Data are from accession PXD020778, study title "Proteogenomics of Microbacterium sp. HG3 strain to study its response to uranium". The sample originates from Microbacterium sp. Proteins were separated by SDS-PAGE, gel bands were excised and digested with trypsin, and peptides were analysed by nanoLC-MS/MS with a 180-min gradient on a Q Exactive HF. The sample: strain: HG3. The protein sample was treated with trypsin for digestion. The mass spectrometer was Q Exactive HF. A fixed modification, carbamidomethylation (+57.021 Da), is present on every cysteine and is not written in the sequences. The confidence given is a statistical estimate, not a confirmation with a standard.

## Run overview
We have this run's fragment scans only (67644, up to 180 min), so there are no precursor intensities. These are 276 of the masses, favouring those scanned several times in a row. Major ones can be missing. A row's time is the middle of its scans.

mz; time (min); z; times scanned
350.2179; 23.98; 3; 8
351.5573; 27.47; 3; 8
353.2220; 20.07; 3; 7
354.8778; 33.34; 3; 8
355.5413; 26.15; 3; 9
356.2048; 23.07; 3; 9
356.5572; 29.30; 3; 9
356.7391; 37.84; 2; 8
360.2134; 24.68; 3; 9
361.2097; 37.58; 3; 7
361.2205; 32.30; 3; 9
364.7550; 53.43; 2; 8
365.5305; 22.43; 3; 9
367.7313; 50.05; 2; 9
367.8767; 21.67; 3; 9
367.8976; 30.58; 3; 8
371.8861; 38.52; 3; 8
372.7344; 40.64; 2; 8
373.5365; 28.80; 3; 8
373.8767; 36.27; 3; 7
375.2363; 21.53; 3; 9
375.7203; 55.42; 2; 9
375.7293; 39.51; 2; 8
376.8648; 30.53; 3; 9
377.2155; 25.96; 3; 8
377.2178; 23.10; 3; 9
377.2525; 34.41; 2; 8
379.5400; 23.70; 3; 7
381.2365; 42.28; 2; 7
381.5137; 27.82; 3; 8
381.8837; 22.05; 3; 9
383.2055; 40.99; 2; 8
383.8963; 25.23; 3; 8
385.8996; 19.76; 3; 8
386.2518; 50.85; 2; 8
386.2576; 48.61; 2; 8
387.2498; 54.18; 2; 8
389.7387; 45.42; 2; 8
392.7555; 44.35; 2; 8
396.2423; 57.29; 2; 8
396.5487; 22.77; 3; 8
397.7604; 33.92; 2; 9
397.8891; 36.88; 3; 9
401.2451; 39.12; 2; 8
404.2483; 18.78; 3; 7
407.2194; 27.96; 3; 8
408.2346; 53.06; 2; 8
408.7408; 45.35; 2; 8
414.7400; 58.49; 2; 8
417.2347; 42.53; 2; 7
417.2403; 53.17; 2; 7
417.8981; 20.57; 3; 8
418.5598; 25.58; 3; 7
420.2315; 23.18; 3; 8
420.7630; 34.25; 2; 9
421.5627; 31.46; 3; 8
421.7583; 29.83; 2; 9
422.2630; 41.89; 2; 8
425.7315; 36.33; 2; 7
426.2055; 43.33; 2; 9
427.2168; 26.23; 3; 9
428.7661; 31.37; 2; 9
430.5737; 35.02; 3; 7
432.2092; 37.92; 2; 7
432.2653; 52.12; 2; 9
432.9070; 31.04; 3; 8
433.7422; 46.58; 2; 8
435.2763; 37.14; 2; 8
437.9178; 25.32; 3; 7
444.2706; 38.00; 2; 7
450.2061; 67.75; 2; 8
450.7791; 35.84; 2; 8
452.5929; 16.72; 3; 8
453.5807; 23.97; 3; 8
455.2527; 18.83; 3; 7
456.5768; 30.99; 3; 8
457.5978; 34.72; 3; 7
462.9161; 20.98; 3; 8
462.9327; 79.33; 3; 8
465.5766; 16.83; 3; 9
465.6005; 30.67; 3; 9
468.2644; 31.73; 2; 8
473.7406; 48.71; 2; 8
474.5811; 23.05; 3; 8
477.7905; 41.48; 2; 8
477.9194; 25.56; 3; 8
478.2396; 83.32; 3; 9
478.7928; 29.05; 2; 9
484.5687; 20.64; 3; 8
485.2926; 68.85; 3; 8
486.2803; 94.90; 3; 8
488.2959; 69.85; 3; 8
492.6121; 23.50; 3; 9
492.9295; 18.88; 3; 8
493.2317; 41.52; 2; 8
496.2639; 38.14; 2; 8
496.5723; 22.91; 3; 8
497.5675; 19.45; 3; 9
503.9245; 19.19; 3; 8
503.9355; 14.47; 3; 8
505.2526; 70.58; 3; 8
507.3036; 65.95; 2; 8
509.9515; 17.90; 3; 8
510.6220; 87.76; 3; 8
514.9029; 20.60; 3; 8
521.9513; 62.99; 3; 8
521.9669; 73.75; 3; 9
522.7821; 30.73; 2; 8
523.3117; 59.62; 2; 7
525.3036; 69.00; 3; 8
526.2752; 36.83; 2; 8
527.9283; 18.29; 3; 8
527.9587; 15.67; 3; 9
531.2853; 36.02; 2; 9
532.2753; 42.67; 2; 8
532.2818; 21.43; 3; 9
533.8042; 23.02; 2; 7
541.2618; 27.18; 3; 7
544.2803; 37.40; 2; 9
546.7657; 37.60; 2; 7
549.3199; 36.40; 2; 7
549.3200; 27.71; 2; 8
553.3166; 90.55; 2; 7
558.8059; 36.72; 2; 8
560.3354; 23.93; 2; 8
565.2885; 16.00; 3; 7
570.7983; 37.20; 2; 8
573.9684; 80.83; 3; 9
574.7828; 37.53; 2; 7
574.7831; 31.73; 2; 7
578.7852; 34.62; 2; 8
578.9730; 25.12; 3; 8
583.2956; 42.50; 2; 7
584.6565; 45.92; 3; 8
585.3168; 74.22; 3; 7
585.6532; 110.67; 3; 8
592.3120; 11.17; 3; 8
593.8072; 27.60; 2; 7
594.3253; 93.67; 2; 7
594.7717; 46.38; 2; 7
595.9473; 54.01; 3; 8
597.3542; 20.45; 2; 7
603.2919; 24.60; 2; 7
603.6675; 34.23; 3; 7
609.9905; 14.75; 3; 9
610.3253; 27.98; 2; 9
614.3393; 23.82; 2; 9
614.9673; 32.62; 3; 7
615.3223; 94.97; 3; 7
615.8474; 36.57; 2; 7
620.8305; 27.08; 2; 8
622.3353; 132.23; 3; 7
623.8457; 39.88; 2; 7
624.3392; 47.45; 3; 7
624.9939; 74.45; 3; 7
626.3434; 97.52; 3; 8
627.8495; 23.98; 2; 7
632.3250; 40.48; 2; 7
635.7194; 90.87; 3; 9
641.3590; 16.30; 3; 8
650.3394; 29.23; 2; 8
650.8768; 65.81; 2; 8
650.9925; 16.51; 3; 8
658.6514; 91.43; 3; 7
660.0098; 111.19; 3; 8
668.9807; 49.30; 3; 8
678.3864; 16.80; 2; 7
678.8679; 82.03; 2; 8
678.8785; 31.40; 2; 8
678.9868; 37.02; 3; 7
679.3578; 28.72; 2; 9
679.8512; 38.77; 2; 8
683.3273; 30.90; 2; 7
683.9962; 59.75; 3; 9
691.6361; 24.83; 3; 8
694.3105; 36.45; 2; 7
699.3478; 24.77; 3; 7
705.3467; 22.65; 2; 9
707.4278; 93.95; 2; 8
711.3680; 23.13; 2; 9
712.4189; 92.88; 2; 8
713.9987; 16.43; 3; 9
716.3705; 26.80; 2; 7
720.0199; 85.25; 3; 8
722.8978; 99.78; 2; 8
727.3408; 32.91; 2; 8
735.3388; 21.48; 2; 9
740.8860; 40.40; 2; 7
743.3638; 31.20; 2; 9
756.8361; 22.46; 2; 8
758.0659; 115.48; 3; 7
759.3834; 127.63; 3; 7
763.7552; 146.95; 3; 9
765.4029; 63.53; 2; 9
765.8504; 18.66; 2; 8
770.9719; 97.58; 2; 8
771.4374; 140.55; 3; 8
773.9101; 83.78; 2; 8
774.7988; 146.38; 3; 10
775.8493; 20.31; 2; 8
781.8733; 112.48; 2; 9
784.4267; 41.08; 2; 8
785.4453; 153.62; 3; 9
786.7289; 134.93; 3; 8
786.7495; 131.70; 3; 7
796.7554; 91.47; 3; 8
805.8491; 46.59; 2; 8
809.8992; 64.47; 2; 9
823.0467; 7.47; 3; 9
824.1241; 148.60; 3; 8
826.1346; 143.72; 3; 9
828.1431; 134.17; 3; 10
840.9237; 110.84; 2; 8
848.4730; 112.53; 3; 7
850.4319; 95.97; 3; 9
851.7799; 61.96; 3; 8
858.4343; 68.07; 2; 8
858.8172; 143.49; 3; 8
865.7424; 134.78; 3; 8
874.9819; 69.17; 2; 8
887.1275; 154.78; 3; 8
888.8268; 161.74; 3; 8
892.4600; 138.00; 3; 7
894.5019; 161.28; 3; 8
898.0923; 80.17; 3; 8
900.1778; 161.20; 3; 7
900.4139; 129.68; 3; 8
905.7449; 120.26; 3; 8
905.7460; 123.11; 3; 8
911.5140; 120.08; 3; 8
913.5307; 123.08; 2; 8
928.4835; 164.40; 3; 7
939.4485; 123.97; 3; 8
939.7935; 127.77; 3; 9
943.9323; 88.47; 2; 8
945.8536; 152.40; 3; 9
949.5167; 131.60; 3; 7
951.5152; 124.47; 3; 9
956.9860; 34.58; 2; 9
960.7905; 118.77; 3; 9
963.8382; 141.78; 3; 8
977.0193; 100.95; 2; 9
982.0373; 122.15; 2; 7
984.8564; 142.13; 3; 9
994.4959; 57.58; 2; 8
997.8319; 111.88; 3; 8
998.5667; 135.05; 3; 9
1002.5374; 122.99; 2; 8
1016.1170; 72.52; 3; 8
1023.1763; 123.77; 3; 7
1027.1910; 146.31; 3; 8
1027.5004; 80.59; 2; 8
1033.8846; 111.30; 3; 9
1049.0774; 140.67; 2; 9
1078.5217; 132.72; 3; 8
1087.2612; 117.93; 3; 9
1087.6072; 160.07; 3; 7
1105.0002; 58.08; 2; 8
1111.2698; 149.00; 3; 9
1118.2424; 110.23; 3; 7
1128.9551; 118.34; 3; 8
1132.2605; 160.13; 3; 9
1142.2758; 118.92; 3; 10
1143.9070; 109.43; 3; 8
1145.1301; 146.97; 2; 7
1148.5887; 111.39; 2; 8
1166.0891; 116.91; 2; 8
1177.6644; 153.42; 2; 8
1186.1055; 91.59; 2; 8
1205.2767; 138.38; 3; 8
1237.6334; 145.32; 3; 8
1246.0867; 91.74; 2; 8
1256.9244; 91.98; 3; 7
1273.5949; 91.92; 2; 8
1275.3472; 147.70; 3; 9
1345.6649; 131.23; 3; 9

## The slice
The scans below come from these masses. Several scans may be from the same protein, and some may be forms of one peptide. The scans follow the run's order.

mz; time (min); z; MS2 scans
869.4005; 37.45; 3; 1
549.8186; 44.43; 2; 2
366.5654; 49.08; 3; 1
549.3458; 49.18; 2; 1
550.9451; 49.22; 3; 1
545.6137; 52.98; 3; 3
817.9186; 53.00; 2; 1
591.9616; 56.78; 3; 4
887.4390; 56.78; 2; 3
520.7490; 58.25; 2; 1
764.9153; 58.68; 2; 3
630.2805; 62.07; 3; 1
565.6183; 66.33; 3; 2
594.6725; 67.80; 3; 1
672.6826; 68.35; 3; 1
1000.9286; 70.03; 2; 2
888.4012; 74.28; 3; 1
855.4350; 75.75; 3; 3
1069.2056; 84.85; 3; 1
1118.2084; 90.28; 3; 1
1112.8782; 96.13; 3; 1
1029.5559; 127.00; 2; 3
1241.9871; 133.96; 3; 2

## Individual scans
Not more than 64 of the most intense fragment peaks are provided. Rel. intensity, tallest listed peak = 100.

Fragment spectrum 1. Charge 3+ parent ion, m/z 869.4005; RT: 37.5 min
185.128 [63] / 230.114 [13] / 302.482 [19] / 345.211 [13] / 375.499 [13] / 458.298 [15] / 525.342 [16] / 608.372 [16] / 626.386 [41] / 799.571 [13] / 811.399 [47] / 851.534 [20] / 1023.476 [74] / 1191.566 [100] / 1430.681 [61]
Ion assignments: [(185.128, "b2"), (230.114, "int TQ"), (811.399, "y7"), (1023.476, "y9"), (1191.566, "y11"), (1430.681, "y14")]
Match: ALSADGETQTSDPAAPAPDGAQGWHR (low)

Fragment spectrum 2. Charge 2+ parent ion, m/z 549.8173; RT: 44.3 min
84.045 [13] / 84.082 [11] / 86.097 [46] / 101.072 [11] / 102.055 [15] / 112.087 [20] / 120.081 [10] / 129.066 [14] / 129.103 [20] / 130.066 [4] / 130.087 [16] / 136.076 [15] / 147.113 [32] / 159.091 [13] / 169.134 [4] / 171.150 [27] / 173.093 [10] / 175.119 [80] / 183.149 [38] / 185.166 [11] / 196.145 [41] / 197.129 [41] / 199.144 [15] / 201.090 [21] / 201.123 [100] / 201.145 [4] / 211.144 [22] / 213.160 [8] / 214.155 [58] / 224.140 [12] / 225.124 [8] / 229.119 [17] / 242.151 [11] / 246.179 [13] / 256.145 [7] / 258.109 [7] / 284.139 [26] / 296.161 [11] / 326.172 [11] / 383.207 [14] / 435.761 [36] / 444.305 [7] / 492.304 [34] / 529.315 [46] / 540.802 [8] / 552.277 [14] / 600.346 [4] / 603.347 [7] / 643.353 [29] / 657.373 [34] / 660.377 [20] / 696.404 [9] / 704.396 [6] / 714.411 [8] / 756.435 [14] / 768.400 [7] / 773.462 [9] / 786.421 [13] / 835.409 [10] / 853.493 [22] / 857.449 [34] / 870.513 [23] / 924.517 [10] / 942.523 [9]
Ion assignments: [(84.045, "imm. E-H2O"), (86.097, "imm. L/I"), (102.055, "imm. E"), (112.087, "imm. R-NH3"), (175.119, "y1"), (201.123, "a2"), (229.119, "b2"), (326.172, "b3"), (435.761, "y7++"), (444.305, "y3"), (492.304, "y8++"), (643.353, "y5-NH3"), (660.377, "y5"), (696.404, "int PLSELR"), (756.435, "y6-NH3"), (773.462, "y6"), (853.493, "y7-NH3"), (870.513, "y7"), (924.517, "b8")]
Match: DLPLSELRR (very high)
Probably mixed in: QIAEGAPWVK (2+), giving y1 147.113, b2 242.151, y2 246.179, y4 529.315, y5 600.346, y6 657.373, y8 857.449

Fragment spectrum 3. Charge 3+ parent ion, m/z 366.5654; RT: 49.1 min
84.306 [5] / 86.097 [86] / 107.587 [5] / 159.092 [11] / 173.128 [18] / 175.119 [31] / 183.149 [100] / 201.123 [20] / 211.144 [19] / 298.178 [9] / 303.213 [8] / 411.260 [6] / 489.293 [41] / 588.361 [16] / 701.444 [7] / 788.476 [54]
Ion assignments: [(86.097, "imm. L/I"), (159.092, "imm. W"), (173.128, "int IS-CO"), (175.119, "y1"), (183.149, "int PI-CO"), (201.123, "int IS"), (211.144, "int PI"), (298.178, "int PIS"), (303.213, "y2"), (411.260, "int PISL"), (489.293, "y3"), (588.361, "y4"), (701.444, "y5"), (788.476, "y6")]
Match: VPISLVWKR (very high)

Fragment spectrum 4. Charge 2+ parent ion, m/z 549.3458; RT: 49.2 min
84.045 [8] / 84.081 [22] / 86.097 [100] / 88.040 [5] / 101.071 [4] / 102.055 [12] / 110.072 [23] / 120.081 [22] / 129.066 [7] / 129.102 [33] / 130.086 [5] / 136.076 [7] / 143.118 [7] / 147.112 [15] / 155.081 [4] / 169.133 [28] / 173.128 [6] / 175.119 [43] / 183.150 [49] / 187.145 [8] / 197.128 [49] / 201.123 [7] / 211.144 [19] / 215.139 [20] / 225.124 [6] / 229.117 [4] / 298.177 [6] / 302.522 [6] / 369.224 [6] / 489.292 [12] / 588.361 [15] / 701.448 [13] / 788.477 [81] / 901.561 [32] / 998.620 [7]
Same neutral mass as scan 3, in a different charge state and at about the same time. Shared peaks include scan 3's y1, y3, y4, y5 and y6.
Ion assignments: [(84.081, "imm. K-NH3"), (86.097, "imm. L/I"), (169.133, "a2"), (173.128, "int IS-CO"), (175.119, "y1"), (183.150, "int PI-CO"), (197.128, "b2"), (201.123, "int IS"), (211.144, "int PI"), (298.177, "int PIS"), (489.292, "y3"), (588.361, "y4"), (701.448, "y5"), (788.477, "y6"), (901.561, "y7"), (998.620, "y8")]
Match: VPISLVWKR (very high)

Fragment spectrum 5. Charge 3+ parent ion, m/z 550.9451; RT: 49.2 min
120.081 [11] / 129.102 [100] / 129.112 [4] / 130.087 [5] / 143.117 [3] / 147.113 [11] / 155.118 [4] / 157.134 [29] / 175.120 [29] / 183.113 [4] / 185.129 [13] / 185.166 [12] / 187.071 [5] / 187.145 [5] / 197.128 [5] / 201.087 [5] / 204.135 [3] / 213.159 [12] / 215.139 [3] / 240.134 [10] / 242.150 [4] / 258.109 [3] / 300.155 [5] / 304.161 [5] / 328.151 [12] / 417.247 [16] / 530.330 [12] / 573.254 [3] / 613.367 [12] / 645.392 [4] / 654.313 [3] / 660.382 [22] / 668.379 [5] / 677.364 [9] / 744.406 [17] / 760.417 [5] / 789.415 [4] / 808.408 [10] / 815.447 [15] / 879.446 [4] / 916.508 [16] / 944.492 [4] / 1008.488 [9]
Ion assignments: [(129.112, "imm. R"), (175.120, "y1"), (183.113, "b2-NH3"), (258.109, "int ADA"), (304.161, "y2"), (417.247, "y3"), (530.330, "y4"), (613.367, "y5-CH4SO"), (677.364, "y5"), (744.406, "y6-CH4SO"), (808.408, "y6"), (815.447, "y7-CH4SO"), (879.446, "y7"), (944.492, "y8-CH4SO"), (1008.488, "y8")]
Match: KADAEKEAMM[Oxidation]LLER (high); else KADAEKEAM[Oxidation]MLLER (very low)
Positional isomers that this scan does not fully resolve.
Probably mixed in: AIGVDIGGTGIK (2+), giving y1 147.113, b2 185.129, b3 242.150, y7 645.392, y8 760.417, y10 916.508

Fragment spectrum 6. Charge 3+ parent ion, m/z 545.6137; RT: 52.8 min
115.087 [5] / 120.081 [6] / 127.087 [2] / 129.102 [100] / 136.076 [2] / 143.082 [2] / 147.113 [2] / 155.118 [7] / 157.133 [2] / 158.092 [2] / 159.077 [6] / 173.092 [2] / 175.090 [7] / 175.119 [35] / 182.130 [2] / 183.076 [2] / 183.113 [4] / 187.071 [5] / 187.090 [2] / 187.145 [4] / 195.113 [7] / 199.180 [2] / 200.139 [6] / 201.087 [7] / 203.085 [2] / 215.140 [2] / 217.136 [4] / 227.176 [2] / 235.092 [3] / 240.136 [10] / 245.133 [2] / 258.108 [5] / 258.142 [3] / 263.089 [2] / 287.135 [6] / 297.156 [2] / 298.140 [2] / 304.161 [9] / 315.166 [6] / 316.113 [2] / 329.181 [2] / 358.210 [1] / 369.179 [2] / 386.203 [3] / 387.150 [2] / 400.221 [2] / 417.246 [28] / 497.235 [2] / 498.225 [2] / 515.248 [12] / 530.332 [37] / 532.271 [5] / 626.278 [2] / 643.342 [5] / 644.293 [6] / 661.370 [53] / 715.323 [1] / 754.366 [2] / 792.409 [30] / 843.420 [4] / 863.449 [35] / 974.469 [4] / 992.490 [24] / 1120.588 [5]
Compared with scan 5, the neutral mass is about 15.99 Da lighter. Shared peaks include scan 5's y1, y2, y3 and y4. Shifted by that mass: scan 5's y5 to 661.370, y6 to 792.409, y7 to 863.449, y8 to 992.490.
Ion assignments: [(158.092, "y1-NH3"), (159.077, "int AD-CO"), (173.092, "int AE-CO"), (175.090, "int AM-CO"), (175.119, "y1"), (182.130, "b2-H2O"), (183.076, "int AE-H2O"), (183.113, "b2-NH3"), (187.071, "int AD"), (199.180, "int LL-CO"), (200.139, "b2"), (201.087, "int AE"), (203.085, "int AM"), (217.136, "int ML-CO"), (227.176, "int LL"), (235.092, "int MM-CO"), (245.133, "int ML"), (258.108, "int ADA"), (263.089, "int MM"), (287.135, "y2-NH3"), (297.156, "b3-H2O"), (298.140, "b3-NH3"), (304.161, "y2"), (315.166, "b3"), (316.113, "int DAE"), (329.181, "int AEK"), (358.210, "a4"), (369.179, "b4-NH3"), (386.203, "b4"), (387.150, "int ADAE"), (400.221, "y3-NH3"), (417.246, "y3"), (497.235, "b5-H2O"), (498.225, "b5-NH3"), (515.248, "b5"), (530.332, "y4"), (643.342, "b6"), (661.370, "y5"), (754.366, "b7-H2O"), (792.409, "y6"), (843.420, "b8"), (863.449, "y7"), (974.469, "b9"), (992.490, "y8"), (1120.588, "y9")]
Match: KADAEKEAMMLLER (very high)

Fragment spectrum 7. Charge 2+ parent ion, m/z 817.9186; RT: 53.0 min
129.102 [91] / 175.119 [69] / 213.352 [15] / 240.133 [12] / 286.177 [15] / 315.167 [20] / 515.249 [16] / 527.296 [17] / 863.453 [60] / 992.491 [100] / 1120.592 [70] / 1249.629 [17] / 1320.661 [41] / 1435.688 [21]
The same neutral mass as scan 6, at another charge and at about the same time. The peaks in common include that scan's b3, b5, y1, y7, y8 and y9.
Ion assignments: [(175.119, "y1"), (315.167, "b3"), (515.249, "b5"), (863.453, "y7"), (992.491, "y8"), (1120.592, "y9"), (1249.629, "y10"), (1320.661, "y11"), (1435.688, "y12")]
Match: KADAEKEAMMLLER (very high)

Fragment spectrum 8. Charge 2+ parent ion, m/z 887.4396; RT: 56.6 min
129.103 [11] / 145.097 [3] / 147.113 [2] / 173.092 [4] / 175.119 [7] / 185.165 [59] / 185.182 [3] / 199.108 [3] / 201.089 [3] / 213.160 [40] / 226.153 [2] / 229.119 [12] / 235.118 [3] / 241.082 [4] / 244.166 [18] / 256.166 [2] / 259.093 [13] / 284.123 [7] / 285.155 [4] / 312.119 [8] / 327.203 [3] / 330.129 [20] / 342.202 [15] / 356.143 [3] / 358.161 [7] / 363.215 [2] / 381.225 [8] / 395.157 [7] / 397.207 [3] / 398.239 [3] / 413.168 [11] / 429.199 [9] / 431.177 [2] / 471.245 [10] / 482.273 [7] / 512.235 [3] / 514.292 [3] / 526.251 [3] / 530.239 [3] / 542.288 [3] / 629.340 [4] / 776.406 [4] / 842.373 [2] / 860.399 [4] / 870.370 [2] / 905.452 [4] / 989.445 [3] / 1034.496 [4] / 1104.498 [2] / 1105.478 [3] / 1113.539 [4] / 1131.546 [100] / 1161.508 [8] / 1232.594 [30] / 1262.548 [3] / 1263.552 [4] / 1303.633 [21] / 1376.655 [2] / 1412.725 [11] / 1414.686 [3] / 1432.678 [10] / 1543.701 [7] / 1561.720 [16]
Ion assignments: [(129.103, "y1-H2O"), (145.097, "int AT-CO"), (147.113, "y1"), (173.092, "int AT"), (185.165, "a2"), (199.108, "int TP"), (201.089, "int EA"), (213.160, "b2"), (229.119, "int VE"), (235.118, "int HP"), (241.082, "int EE-H2O"), (244.166, "y2"), (259.093, "int EE"), (312.119, "int EEA-H2O"), (330.129, "int EEA"), (342.202, "b3"), (356.143, "int PEE"), (358.161, "int VEE"), (363.215, "y3-H2O"), (381.225, "y3"), (429.199, "int VEEA"), (431.177, "int EEAT"), (471.245, "b4"), (482.273, "y4"), (542.288, "b5"), (629.340, "y5"), (776.406, "y6"), (905.452, "y7"), (1034.496, "y8"), (1113.539, "y9-H2O"), (1131.546, "y9"), (1232.594, "y10"), (1303.633, "y11"), (1432.678, "y12"), (1543.701, "y13-H2O"), (1561.720, "y13")]
Match: IVEEATPEEFFTHPK (very high)

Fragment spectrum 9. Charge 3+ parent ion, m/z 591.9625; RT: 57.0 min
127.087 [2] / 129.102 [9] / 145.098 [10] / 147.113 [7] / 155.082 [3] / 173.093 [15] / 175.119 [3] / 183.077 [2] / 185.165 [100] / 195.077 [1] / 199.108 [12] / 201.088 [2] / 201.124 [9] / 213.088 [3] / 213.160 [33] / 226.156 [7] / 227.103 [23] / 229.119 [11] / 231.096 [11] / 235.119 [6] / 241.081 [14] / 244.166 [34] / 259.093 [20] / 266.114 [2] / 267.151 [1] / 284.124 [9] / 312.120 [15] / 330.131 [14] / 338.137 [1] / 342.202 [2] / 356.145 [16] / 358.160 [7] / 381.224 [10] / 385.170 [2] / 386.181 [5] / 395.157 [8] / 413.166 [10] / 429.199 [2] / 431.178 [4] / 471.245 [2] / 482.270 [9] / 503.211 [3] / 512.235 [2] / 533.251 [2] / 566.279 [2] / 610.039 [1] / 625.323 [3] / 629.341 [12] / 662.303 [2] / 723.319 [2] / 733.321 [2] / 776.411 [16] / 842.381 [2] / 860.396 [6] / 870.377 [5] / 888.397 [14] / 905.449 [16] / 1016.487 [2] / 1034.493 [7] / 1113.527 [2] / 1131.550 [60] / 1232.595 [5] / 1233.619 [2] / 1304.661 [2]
Same neutral mass as scan 8, at another charge and at about the same time. The peaks in common include that scan's y3, y4, y5, y6, y7, y8, y9 and y10.
Ion assignments: [(129.102, "y1-H2O"), (145.098, "int AT-CO"), (147.113, "y1"), (155.082, "int AT-H2O"), (173.093, "int AT"), (183.077, "int EA-H2O"), (185.165, "a2"), (199.108, "int TP"), (201.088, "int EA"), (201.124, "int VE-CO"), (213.160, "b2"), (226.156, "y2-H2O"), (227.103, "int PE"), (229.119, "int VE"), (231.096, "int EE-CO"), (235.119, "int HP"), (241.081, "int EE-H2O"), (244.166, "y2"), (259.093, "int EE"), (312.120, "int EEA-H2O"), (330.131, "int EEA"), (338.137, "int PEE-H2O"), (342.202, "b3"), (356.145, "int PEE"), (358.160, "int VEE"), (381.224, "y3"), (386.181, "int FTH"), (429.199, "int VEEA"), (431.178, "int EEAT"), (471.245, "b4"), (482.270, "y4"), (503.211, "int PEEF"), (533.251, "int FFTH"), (566.279, "y9++"), (625.323, "b6-H2O"), (629.341, "y5"), (776.411, "y6"), (905.449, "y7"), (1016.487, "y8-H2O"), (1034.493, "y8"), (1113.527, "y9-H2O"), (1131.550, "y9"), (1232.595, "y10")]
Match: IVEEATPEEFFTHPK (very high)

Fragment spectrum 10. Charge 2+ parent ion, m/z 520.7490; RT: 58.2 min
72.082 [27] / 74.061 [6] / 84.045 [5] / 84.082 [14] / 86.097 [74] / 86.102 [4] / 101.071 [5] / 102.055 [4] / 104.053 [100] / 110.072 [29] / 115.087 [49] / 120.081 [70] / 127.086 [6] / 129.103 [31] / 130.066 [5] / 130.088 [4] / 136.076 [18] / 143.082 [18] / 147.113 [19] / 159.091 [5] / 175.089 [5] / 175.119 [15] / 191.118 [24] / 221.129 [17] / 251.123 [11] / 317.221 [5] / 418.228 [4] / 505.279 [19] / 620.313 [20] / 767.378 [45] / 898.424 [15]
Ion assignments: [(84.082, "imm. K-NH3"), (86.097, "imm. L/I"), (104.053, "imm. M"), (115.087, "a2"), (120.081, "imm. F"), (129.103, "y1-H2O"), (130.088, "y1-NH3"), (143.082, "b2"), (147.113, "y1"), (317.221, "y3"), (505.279, "y5"), (620.313, "y6"), (767.378, "y7"), (898.424, "y8")]
Match: AAMFDGMGIK (very high)

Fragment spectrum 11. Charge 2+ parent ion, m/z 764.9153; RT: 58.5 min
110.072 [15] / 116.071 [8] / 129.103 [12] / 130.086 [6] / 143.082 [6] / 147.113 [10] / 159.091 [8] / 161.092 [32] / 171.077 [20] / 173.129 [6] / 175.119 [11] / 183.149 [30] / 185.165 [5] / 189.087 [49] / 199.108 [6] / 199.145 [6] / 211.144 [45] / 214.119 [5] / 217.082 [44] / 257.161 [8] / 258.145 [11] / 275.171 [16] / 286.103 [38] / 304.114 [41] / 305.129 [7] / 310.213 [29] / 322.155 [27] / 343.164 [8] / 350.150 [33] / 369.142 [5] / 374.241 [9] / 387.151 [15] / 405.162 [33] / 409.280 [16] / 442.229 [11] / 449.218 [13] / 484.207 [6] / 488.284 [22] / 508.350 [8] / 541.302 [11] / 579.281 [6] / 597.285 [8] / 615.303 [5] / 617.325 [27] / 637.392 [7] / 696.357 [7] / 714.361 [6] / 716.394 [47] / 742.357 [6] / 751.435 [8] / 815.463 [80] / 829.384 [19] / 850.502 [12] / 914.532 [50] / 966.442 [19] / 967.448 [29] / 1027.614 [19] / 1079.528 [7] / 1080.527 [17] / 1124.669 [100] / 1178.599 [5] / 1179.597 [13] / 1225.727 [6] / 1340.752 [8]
Ion assignments: [(129.103, "y1-H2O"), (130.086, "y1-NH3"), (147.113, "y1"), (161.092, "a2"), (171.077, "b2-H2O"), (183.149, "int PL-CO"), (189.087, "b2"), (199.108, "int TP"), (199.145, "int VV"), (211.144, "int PL"), (214.119, "int NV"), (217.082, "int DT"), (257.161, "y2-H2O"), (258.145, "y2-NH3"), (275.171, "y2"), (286.103, "b3-H2O"), (304.114, "b3"), (310.213, "int PLV"), (343.164, "int VEN"), (374.241, "y3"), (387.151, "b4-H2O"), (405.162, "b4"), (409.280, "int PLVV"), (442.229, "int VVEN"), (484.207, "b5-H2O"), (488.284, "y4"), (508.350, "int PLVVV"), (597.285, "b6-H2O"), (615.303, "b6"), (617.325, "y5"), (637.392, "int PLVVVE"), (696.357, "b7-H2O"), (714.361, "b7"), (716.394, "y6"), (815.463, "y7"), (914.532, "y8"), (1027.614, "y9"), (1124.669, "y10"), (1225.727, "y11"), (1340.752, "y12")]
Match: TSDTPLVVVENVQK (very high)

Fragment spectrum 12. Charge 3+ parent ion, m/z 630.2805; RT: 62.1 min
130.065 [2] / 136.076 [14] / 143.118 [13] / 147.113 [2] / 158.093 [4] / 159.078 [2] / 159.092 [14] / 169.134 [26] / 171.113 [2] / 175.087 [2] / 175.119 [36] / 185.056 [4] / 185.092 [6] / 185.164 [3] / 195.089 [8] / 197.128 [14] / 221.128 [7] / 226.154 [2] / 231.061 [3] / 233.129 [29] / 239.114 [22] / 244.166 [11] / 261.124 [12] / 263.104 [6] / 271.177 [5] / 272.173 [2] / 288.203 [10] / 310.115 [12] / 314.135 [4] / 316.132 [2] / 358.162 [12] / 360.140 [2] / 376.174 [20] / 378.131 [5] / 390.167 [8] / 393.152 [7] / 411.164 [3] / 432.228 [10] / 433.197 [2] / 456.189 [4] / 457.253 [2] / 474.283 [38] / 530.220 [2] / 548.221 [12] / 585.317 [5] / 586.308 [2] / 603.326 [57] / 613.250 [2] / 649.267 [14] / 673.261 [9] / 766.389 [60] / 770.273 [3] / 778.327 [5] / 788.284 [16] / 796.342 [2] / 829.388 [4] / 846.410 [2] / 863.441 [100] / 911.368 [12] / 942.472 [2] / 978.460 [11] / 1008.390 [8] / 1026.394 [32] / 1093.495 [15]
Ion assignments: [(136.076, "imm. Y"), (158.093, "y1-NH3"), (159.092, "imm. W"), (175.119, "y1"), (195.089, "int HG"), (231.061, "int DD"), (233.129, "int PY-CO"), (239.114, "b2"), (261.124, "int PY"), (263.104, "int FD"), (271.177, "y2-NH3"), (288.203, "y2"), (310.115, "int HGD"), (316.132, "b6-H2O++"), (358.162, "b3-H2O"), (376.174, "b3"), (378.131, "int FDD"), (390.167, "int PYE"), (411.164, "int HGDT"), (432.228, "y6++"), (433.197, "b4"), (456.189, "b8++"), (457.253, "y3-NH3"), (474.283, "y3"), (548.221, "b5"), (585.317, "y4-H2O"), (603.326, "y4"), (649.267, "b6"), (766.389, "y5"), (778.327, "b7-H2O"), (796.342, "b7"), (846.410, "y6-NH3"), (863.441, "y6"), (911.368, "b8"), (978.460, "y7"), (1008.390, "b9-H2O"), (1026.394, "b9"), (1093.495, "y8")]
Match: THHGDTFDDPYEWLR (very high)

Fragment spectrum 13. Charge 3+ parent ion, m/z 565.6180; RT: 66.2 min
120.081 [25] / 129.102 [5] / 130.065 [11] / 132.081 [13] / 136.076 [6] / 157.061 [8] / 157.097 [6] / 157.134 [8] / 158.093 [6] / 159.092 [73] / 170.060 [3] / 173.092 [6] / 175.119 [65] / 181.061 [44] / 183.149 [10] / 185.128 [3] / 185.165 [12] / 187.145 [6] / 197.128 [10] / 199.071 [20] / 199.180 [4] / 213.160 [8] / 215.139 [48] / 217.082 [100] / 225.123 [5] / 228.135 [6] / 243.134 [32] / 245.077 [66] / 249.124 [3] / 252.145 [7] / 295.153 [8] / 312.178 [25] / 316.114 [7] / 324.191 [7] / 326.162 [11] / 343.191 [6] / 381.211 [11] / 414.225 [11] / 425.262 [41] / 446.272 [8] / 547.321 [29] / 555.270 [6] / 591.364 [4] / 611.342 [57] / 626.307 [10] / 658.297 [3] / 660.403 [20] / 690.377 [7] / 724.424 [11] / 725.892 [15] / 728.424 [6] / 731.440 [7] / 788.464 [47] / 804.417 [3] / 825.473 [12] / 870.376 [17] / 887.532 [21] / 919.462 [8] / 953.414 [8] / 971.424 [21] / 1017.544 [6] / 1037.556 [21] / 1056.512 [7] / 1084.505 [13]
Ion assignments: [(158.093, "y1-NH3"), (159.092, "imm. W"), (175.119, "y1"), (187.145, "int TL-CO"), (197.128, "int TL-H2O"), (215.139, "int TL"), (217.082, "a2"), (245.077, "b2"), (295.153, "y2-NH3"), (312.178, "y2"), (316.114, "b3"), (343.191, "int WR"), (414.225, "int AWR"), (425.262, "y3"), (555.270, "int WRPD"), (611.342, "y4"), (658.297, "b5"), (690.377, "y10++"), (724.424, "y5"), (725.892, "y11++"), (825.473, "y6"), (870.376, "b7"), (953.414, "b8-H2O"), (971.424, "b8"), (1037.556, "y8"), (1056.512, "a9"), (1084.505, "b9")]
Match: DEAWRPDTLWLHR (very high)
Probably mixed in: ELVGAITSAIR (2+), giving b2 243.134, y4 446.272, y5 547.321, y6 660.403, y7 731.440, y8 788.464, y9 887.532

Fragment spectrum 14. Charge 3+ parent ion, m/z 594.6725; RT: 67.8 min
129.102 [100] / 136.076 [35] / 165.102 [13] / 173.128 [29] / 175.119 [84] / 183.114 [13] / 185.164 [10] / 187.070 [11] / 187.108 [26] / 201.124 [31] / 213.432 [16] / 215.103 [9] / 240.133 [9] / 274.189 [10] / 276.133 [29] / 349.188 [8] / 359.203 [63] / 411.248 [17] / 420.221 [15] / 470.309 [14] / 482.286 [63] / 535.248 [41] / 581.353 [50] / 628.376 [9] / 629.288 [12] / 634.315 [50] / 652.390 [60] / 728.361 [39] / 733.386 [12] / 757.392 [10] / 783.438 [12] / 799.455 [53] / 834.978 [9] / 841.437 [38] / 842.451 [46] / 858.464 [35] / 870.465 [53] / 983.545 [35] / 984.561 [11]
Ion assignments: [(173.128, "a2"), (175.119, "y1"), (183.114, "b2-H2O"), (201.124, "b2"), (274.189, "y2"), (411.248, "y3"), (482.286, "y4"), (581.353, "y5"), (652.390, "y6"), (799.455, "y7"), (834.978, "y15++"), (870.465, "b8"), (983.545, "b9")]
Match: LSELDRGVIFAVAHVR (very high)

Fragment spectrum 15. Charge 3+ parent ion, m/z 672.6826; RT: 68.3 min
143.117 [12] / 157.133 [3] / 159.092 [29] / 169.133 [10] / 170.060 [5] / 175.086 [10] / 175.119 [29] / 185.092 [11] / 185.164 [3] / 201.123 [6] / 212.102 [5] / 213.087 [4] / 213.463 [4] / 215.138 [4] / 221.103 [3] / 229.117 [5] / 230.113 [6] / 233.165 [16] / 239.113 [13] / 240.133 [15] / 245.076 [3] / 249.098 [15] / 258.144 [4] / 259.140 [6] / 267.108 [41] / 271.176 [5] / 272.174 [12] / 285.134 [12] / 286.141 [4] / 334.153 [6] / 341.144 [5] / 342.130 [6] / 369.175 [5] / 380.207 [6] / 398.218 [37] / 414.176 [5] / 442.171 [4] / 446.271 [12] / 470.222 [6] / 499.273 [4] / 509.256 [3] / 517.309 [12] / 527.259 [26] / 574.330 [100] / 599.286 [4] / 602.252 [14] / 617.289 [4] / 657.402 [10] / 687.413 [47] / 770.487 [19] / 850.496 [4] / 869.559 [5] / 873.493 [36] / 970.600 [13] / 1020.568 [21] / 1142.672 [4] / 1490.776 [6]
Ion assignments: [(159.092, "imm. W"), (175.119, "y1"), (185.092, "int PD-CO"), (213.087, "int PD"), (215.138, "int IT"), (233.165, "a2"), (239.113, "int HE-CO"), (240.133, "int EK-H2O"), (245.076, "int DE"), (249.098, "int HE-H2O"), (258.144, "int EK"), (259.140, "y2-NH3"), (267.108, "int HE"), (285.134, "int FH"), (334.153, "int FW"), (342.130, "int EPD"), (380.207, "b3-H2O"), (398.218, "b3"), (414.176, "int FHE"), (446.271, "y4"), (470.222, "int PDEK"), (517.309, "y5"), (527.259, "b4"), (574.330, "y6"), (617.289, "int PDEKF"), (687.413, "y7"), (873.493, "y8"), (1020.568, "y9")]
Match: LFHEPDEKFWLGAGITR (very high)

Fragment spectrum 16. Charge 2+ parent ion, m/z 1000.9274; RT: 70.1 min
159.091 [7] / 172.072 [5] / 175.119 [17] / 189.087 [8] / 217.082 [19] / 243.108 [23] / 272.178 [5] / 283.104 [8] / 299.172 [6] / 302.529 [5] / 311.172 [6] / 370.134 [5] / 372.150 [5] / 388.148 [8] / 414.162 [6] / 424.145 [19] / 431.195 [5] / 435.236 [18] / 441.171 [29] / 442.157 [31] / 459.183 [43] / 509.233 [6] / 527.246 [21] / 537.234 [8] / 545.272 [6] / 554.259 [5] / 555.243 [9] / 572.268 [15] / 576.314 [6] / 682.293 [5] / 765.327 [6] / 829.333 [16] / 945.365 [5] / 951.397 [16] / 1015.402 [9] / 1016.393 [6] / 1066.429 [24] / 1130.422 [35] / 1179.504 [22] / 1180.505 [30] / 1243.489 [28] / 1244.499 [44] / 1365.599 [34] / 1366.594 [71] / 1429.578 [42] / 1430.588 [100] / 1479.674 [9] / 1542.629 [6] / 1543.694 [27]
Ion assignments: [(159.091, "imm. W"), (175.119, "y1"), (189.087, "a2"), (217.082, "b2"), (243.108, "int GNA"), (299.172, "int NAI"), (370.134, "b4-H2O"), (372.150, "int EGNA"), (388.148, "b4"), (435.236, "y3"), (441.171, "b5-H2O"), (442.157, "b5-NH3"), (459.183, "b5"), (554.259, "b6-H2O"), (555.243, "b6-NH3"), (572.268, "b6"), (682.293, "y5"), (829.333, "y6"), (951.397, "y8-CH4SO"), (1015.402, "y8"), (1066.429, "y9-CH4SO"), (1130.422, "y9"), (1179.504, "y10-CH4SO"), (1180.505, "y10-CH4SO iso1"), (1243.489, "y10"), (1429.578, "y11")]
Match: SEGNAIWLDADM[Oxidation]CSPYR (very high)

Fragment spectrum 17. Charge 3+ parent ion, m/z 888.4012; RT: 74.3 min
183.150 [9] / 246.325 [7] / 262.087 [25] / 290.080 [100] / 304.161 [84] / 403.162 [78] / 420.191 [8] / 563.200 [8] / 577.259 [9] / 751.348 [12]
Ion assignments: [(262.087, "a2"), (290.080, "b2"), (304.161, "y2"), (403.162, "b3"), (563.200, "b4"), (577.259, "y5")]
Match: CELCPLAGSCAWLAAGRPDTGDER at M+1 (low)

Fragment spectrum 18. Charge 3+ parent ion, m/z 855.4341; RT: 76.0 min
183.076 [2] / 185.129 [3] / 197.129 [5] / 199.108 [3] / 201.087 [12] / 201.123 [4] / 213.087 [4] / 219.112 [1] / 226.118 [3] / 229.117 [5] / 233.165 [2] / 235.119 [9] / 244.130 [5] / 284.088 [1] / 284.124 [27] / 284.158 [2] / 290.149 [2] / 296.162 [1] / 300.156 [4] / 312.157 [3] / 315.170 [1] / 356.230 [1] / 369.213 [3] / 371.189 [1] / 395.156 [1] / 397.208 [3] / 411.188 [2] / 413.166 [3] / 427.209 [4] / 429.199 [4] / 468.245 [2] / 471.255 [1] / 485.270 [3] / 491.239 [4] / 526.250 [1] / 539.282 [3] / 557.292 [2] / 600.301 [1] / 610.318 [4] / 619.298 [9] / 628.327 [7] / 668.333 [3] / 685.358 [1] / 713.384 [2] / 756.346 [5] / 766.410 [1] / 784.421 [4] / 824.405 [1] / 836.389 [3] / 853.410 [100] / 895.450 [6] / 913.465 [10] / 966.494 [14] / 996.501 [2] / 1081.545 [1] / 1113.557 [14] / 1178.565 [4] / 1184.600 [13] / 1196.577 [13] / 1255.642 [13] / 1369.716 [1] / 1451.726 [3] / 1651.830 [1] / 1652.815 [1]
Ion assignments: [(183.076, "b2-H2O"), (185.129, "int AL"), (201.087, "b2"), (201.123, "int LD-CO"), (219.112, "int AF"), (229.117, "int LD"), (235.119, "int PH"), (244.130, "int DK"), (284.124, "int PAD"), (290.149, "int AAF"), (296.162, "b3-H2O"), (300.156, "int ALD"), (356.230, "int KAGV"), (397.208, "int VEPA"), (411.188, "b4-H2O"), (413.166, "int EPAD"), (427.209, "y7++"), (429.199, "b4"), (468.245, "int PADIA"), (491.239, "y4"), (539.282, "b5-H2O"), (557.292, "b5"), (610.318, "b6-H2O"), (619.298, "y5"), (628.327, "b6"), (668.333, "b7-NH3"), (685.358, "b7"), (766.410, "b8-H2O"), (784.421, "b8"), (836.389, "y7-NH3"), (853.410, "y7"), (895.450, "b9-H2O"), (913.465, "b9"), (966.494, "y8"), (1081.545, "b11"), (1113.557, "y9"), (1178.565, "b12-H2O"), (1184.600, "y10"), (1196.577, "b12"), (1255.642, "y11"), (1451.726, "b15"), (1651.830, "y15")]
Match: EALDKAGVEPADIAAFIPHQANMR (very high)

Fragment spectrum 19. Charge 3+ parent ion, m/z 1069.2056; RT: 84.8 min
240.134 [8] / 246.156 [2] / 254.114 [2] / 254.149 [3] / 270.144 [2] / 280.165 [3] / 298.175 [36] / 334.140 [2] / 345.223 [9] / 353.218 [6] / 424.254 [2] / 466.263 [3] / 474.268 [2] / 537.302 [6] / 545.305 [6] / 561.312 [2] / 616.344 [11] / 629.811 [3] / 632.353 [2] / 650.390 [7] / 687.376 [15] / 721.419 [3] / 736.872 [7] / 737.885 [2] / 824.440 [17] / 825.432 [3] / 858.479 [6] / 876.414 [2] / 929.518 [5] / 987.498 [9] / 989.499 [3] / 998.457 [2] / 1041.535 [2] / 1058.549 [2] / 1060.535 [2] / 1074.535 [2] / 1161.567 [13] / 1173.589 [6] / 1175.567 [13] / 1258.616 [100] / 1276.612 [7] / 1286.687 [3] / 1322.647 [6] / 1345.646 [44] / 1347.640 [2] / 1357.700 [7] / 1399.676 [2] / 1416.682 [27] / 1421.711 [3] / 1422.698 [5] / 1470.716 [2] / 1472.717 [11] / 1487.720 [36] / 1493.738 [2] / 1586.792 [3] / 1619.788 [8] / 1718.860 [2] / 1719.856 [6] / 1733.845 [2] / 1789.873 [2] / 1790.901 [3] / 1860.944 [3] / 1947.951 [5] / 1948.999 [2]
Ion assignments: [(240.134, "int PAA"), (246.156, "y2"), (270.144, "int TPA"), (280.165, "b3-H2O"), (298.175, "b3"), (334.140, "int ADF"), (345.223, "y3"), (353.218, "int PAAL"), (424.254, "int PAALA"), (466.263, "b5"), (474.268, "y4"), (537.302, "b6"), (545.305, "y5"), (561.312, "int PAALAH"), (616.344, "y6"), (629.811, "y12++"), (650.390, "b7"), (687.376, "y7"), (721.419, "b8"), (736.872, "b15++"), (824.440, "y8"), (858.479, "b9"), (929.518, "b10"), (987.498, "y9"), (1058.549, "b11"), (1074.535, "y10"), (1161.567, "y11"), (1173.589, "b12"), (1258.616, "y12"), (1286.687, "b13"), (1345.646, "y13"), (1357.700, "b14"), (1399.676, "y14-NH3"), (1416.682, "y14"), (1470.716, "y15-NH3"), (1472.717, "b15"), (1487.720, "y15"), (1586.792, "y16"), (1619.788, "b16"), (1718.860, "b17"), (1733.845, "y17"), (1860.944, "b19"), (1947.951, "b20")]
Match: PVTPAALAHAEDLADFVAASPSSYHAAAEVAR (very high)

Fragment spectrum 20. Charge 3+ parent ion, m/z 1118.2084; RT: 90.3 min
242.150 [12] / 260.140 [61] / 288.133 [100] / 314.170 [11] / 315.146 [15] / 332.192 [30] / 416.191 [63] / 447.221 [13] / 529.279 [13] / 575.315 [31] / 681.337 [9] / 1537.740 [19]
Ion assignments: [(242.150, "int QL"), (260.140, "a2"), (288.133, "b2"), (315.146, "int WQ"), (332.192, "y3"), (416.191, "b3"), (447.221, "y4"), (529.279, "b4"), (575.315, "y5")]
Match: TWQLSTVQVDPNLPERFDLEFM[Oxidation]DKDGQK (low)

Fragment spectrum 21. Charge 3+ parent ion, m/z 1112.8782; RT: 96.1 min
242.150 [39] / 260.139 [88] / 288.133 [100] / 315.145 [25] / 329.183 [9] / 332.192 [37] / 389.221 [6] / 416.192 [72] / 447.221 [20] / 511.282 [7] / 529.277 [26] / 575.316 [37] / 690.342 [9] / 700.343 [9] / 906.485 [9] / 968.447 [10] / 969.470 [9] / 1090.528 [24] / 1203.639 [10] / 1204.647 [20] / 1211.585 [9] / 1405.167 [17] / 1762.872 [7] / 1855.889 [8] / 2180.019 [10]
Ion assignments: [(242.150, "int QL"), (260.139, "a2"), (288.133, "b2"), (315.145, "int WQ"), (329.183, "int QLS"), (332.192, "y3"), (416.192, "b3"), (447.221, "y4"), (529.277, "b4"), (575.316, "y5"), (690.342, "y6"), (968.447, "y8")]
Match: TWQLSTVQVDPNLPERFDLEFMDKDGQK (high)

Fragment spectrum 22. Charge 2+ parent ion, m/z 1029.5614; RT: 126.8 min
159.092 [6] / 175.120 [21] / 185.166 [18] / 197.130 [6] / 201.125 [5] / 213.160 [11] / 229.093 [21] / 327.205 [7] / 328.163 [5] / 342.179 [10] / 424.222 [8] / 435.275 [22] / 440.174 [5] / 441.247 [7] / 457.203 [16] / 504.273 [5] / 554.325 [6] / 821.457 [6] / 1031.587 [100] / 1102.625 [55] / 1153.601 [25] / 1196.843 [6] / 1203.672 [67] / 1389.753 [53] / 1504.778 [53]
Ion assignments: [(159.092, "imm. W"), (175.120, "y1"), (185.166, "a2"), (201.125, "int LS"), (213.160, "b2"), (229.093, "int NN"), (327.205, "b3"), (328.163, "int VNN"), (342.179, "int NNL"), (424.222, "b4-NH3"), (435.275, "y3"), (441.247, "b4"), (457.203, "int NNLD"), (554.325, "b5"), (821.457, "y7"), (1031.587, "y9"), (1102.625, "y10"), (1203.672, "y11"), (1389.753, "y12"), (1504.778, "y13")]
Match: IVNNLDWTAPLSAIDFLR (high)

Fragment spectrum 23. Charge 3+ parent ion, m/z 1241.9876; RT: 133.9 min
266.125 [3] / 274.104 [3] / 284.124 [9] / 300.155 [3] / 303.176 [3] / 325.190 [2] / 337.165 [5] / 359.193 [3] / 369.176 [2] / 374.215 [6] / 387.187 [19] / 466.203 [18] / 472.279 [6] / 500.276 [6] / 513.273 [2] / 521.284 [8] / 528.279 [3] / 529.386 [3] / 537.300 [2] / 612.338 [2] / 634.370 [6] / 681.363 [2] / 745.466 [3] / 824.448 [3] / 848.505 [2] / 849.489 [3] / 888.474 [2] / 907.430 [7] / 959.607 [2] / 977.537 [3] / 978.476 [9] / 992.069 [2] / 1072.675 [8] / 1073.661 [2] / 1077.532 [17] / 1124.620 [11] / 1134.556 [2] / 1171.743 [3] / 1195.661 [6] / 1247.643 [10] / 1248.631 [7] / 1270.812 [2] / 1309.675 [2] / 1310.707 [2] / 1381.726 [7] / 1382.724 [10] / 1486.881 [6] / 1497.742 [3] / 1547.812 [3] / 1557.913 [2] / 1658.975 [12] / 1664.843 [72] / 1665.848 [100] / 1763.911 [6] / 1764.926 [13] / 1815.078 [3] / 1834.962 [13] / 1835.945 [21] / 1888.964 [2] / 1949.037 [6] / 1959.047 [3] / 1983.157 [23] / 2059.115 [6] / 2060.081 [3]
Ion assignments: no assignments
Match: none found

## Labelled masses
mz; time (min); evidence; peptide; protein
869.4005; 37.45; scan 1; ALSADGETQTSDPAAPAPDGAQGWHR (uncertain); -
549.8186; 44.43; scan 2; DLPLSELRR; -
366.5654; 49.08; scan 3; VPISLVWKR; S9 family peptidase (A0AAJ5SJN0)
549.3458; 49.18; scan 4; VPISLVWKR; S9 family peptidase (A0AAJ5SJN0)
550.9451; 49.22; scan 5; KADAEKEAMM[Oxidation]LLER (site uncertain); Amino acid ABC transporter ATP-binding protein (A0ACD4BBJ2)
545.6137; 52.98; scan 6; KADAEKEAMMLLER; Amino acid ABC transporter ATP-binding protein (A0ACD4BBJ2)
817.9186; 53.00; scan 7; KADAEKEAMMLLER; Amino acid ABC transporter ATP-binding protein (A0ACD4BBJ2)
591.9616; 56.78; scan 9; IVEEATPEEFFTHPK; Amino acid ABC transporter ATP-binding protein (A0ACD4BBJ2)
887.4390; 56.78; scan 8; IVEEATPEEFFTHPK; Amino acid ABC transporter ATP-binding protein (A0ACD4BBJ2)
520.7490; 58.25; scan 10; AAMFDGMGIK; -
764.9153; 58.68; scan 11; TSDTPLVVVENVQK; Amino acid ABC transporter ATP-binding protein (A0ACD4BBJ2)
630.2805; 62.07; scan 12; THHGDTFDDPYEWLR; S9 family peptidase (A0AAJ5SJN0)
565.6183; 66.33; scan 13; DEAWRPDTLWLHR; S9 family peptidase (A0AAJ5SJN0)
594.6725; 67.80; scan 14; LSELDRGVIFAVAHVR; S9 family peptidase (A0AAJ5SJN0)
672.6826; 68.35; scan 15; LFHEPDEKFWLGAGITR; S9 family peptidase (A0AAJ5SJN0)
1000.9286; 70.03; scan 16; SEGNAIWLDADM[Oxidation]CSPYR; tyrS
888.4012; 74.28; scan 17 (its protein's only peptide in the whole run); CELCPLAGSCAWLAAGRPDTGDER at M+1 (uncertain); Adenine DNA glycosylase (A0A4Y4B3S0), if the peptide is right (rests on one peptide)
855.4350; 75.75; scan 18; EALDKAGVEPADIAAFIPHQANMR; -
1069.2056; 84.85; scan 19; PVTPAALAHAEDLADFVAASPSSYHAAAEVAR; -
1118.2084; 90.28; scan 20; TWQLSTVQVDPNLPERFDLEFM[Oxidation]DKDGQK (uncertain); -
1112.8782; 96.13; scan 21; TWQLSTVQVDPNLPERFDLEFMDKDGQK; -
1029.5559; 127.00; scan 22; IVNNLDWTAPLSAIDFLR; tyrS
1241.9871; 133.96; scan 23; unlabelled; -

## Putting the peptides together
- Scans 3, 4, 12, 13, 14 and 15: 5 peptides of S9 family peptidase (PWF71_09785, A0AAJ5SJN0, Microbacterium maritypicum). These scans cover residues 15-29, 202-214, 225-241, 445-453 and 486-501 of its 699 residues.
- Scans 5, 6, 7, 8, 9 and 11: 3 peptides of Amino acid ABC transporter ATP-binding protein (NMQ05_06630, A0ACD4BBJ2, Microbacterium maritypicum). These scans cover residues 2-15, 116-129 and 220-234 of its 248 residues.
- Scans 16 and 22: 2 peptides of Tyrosine--tRNA ligase (tyrS, A0AAD3ZYT3, Microbacterium maritypicum). These scans cover residues 135-152 and 250-266 of its 433 residues.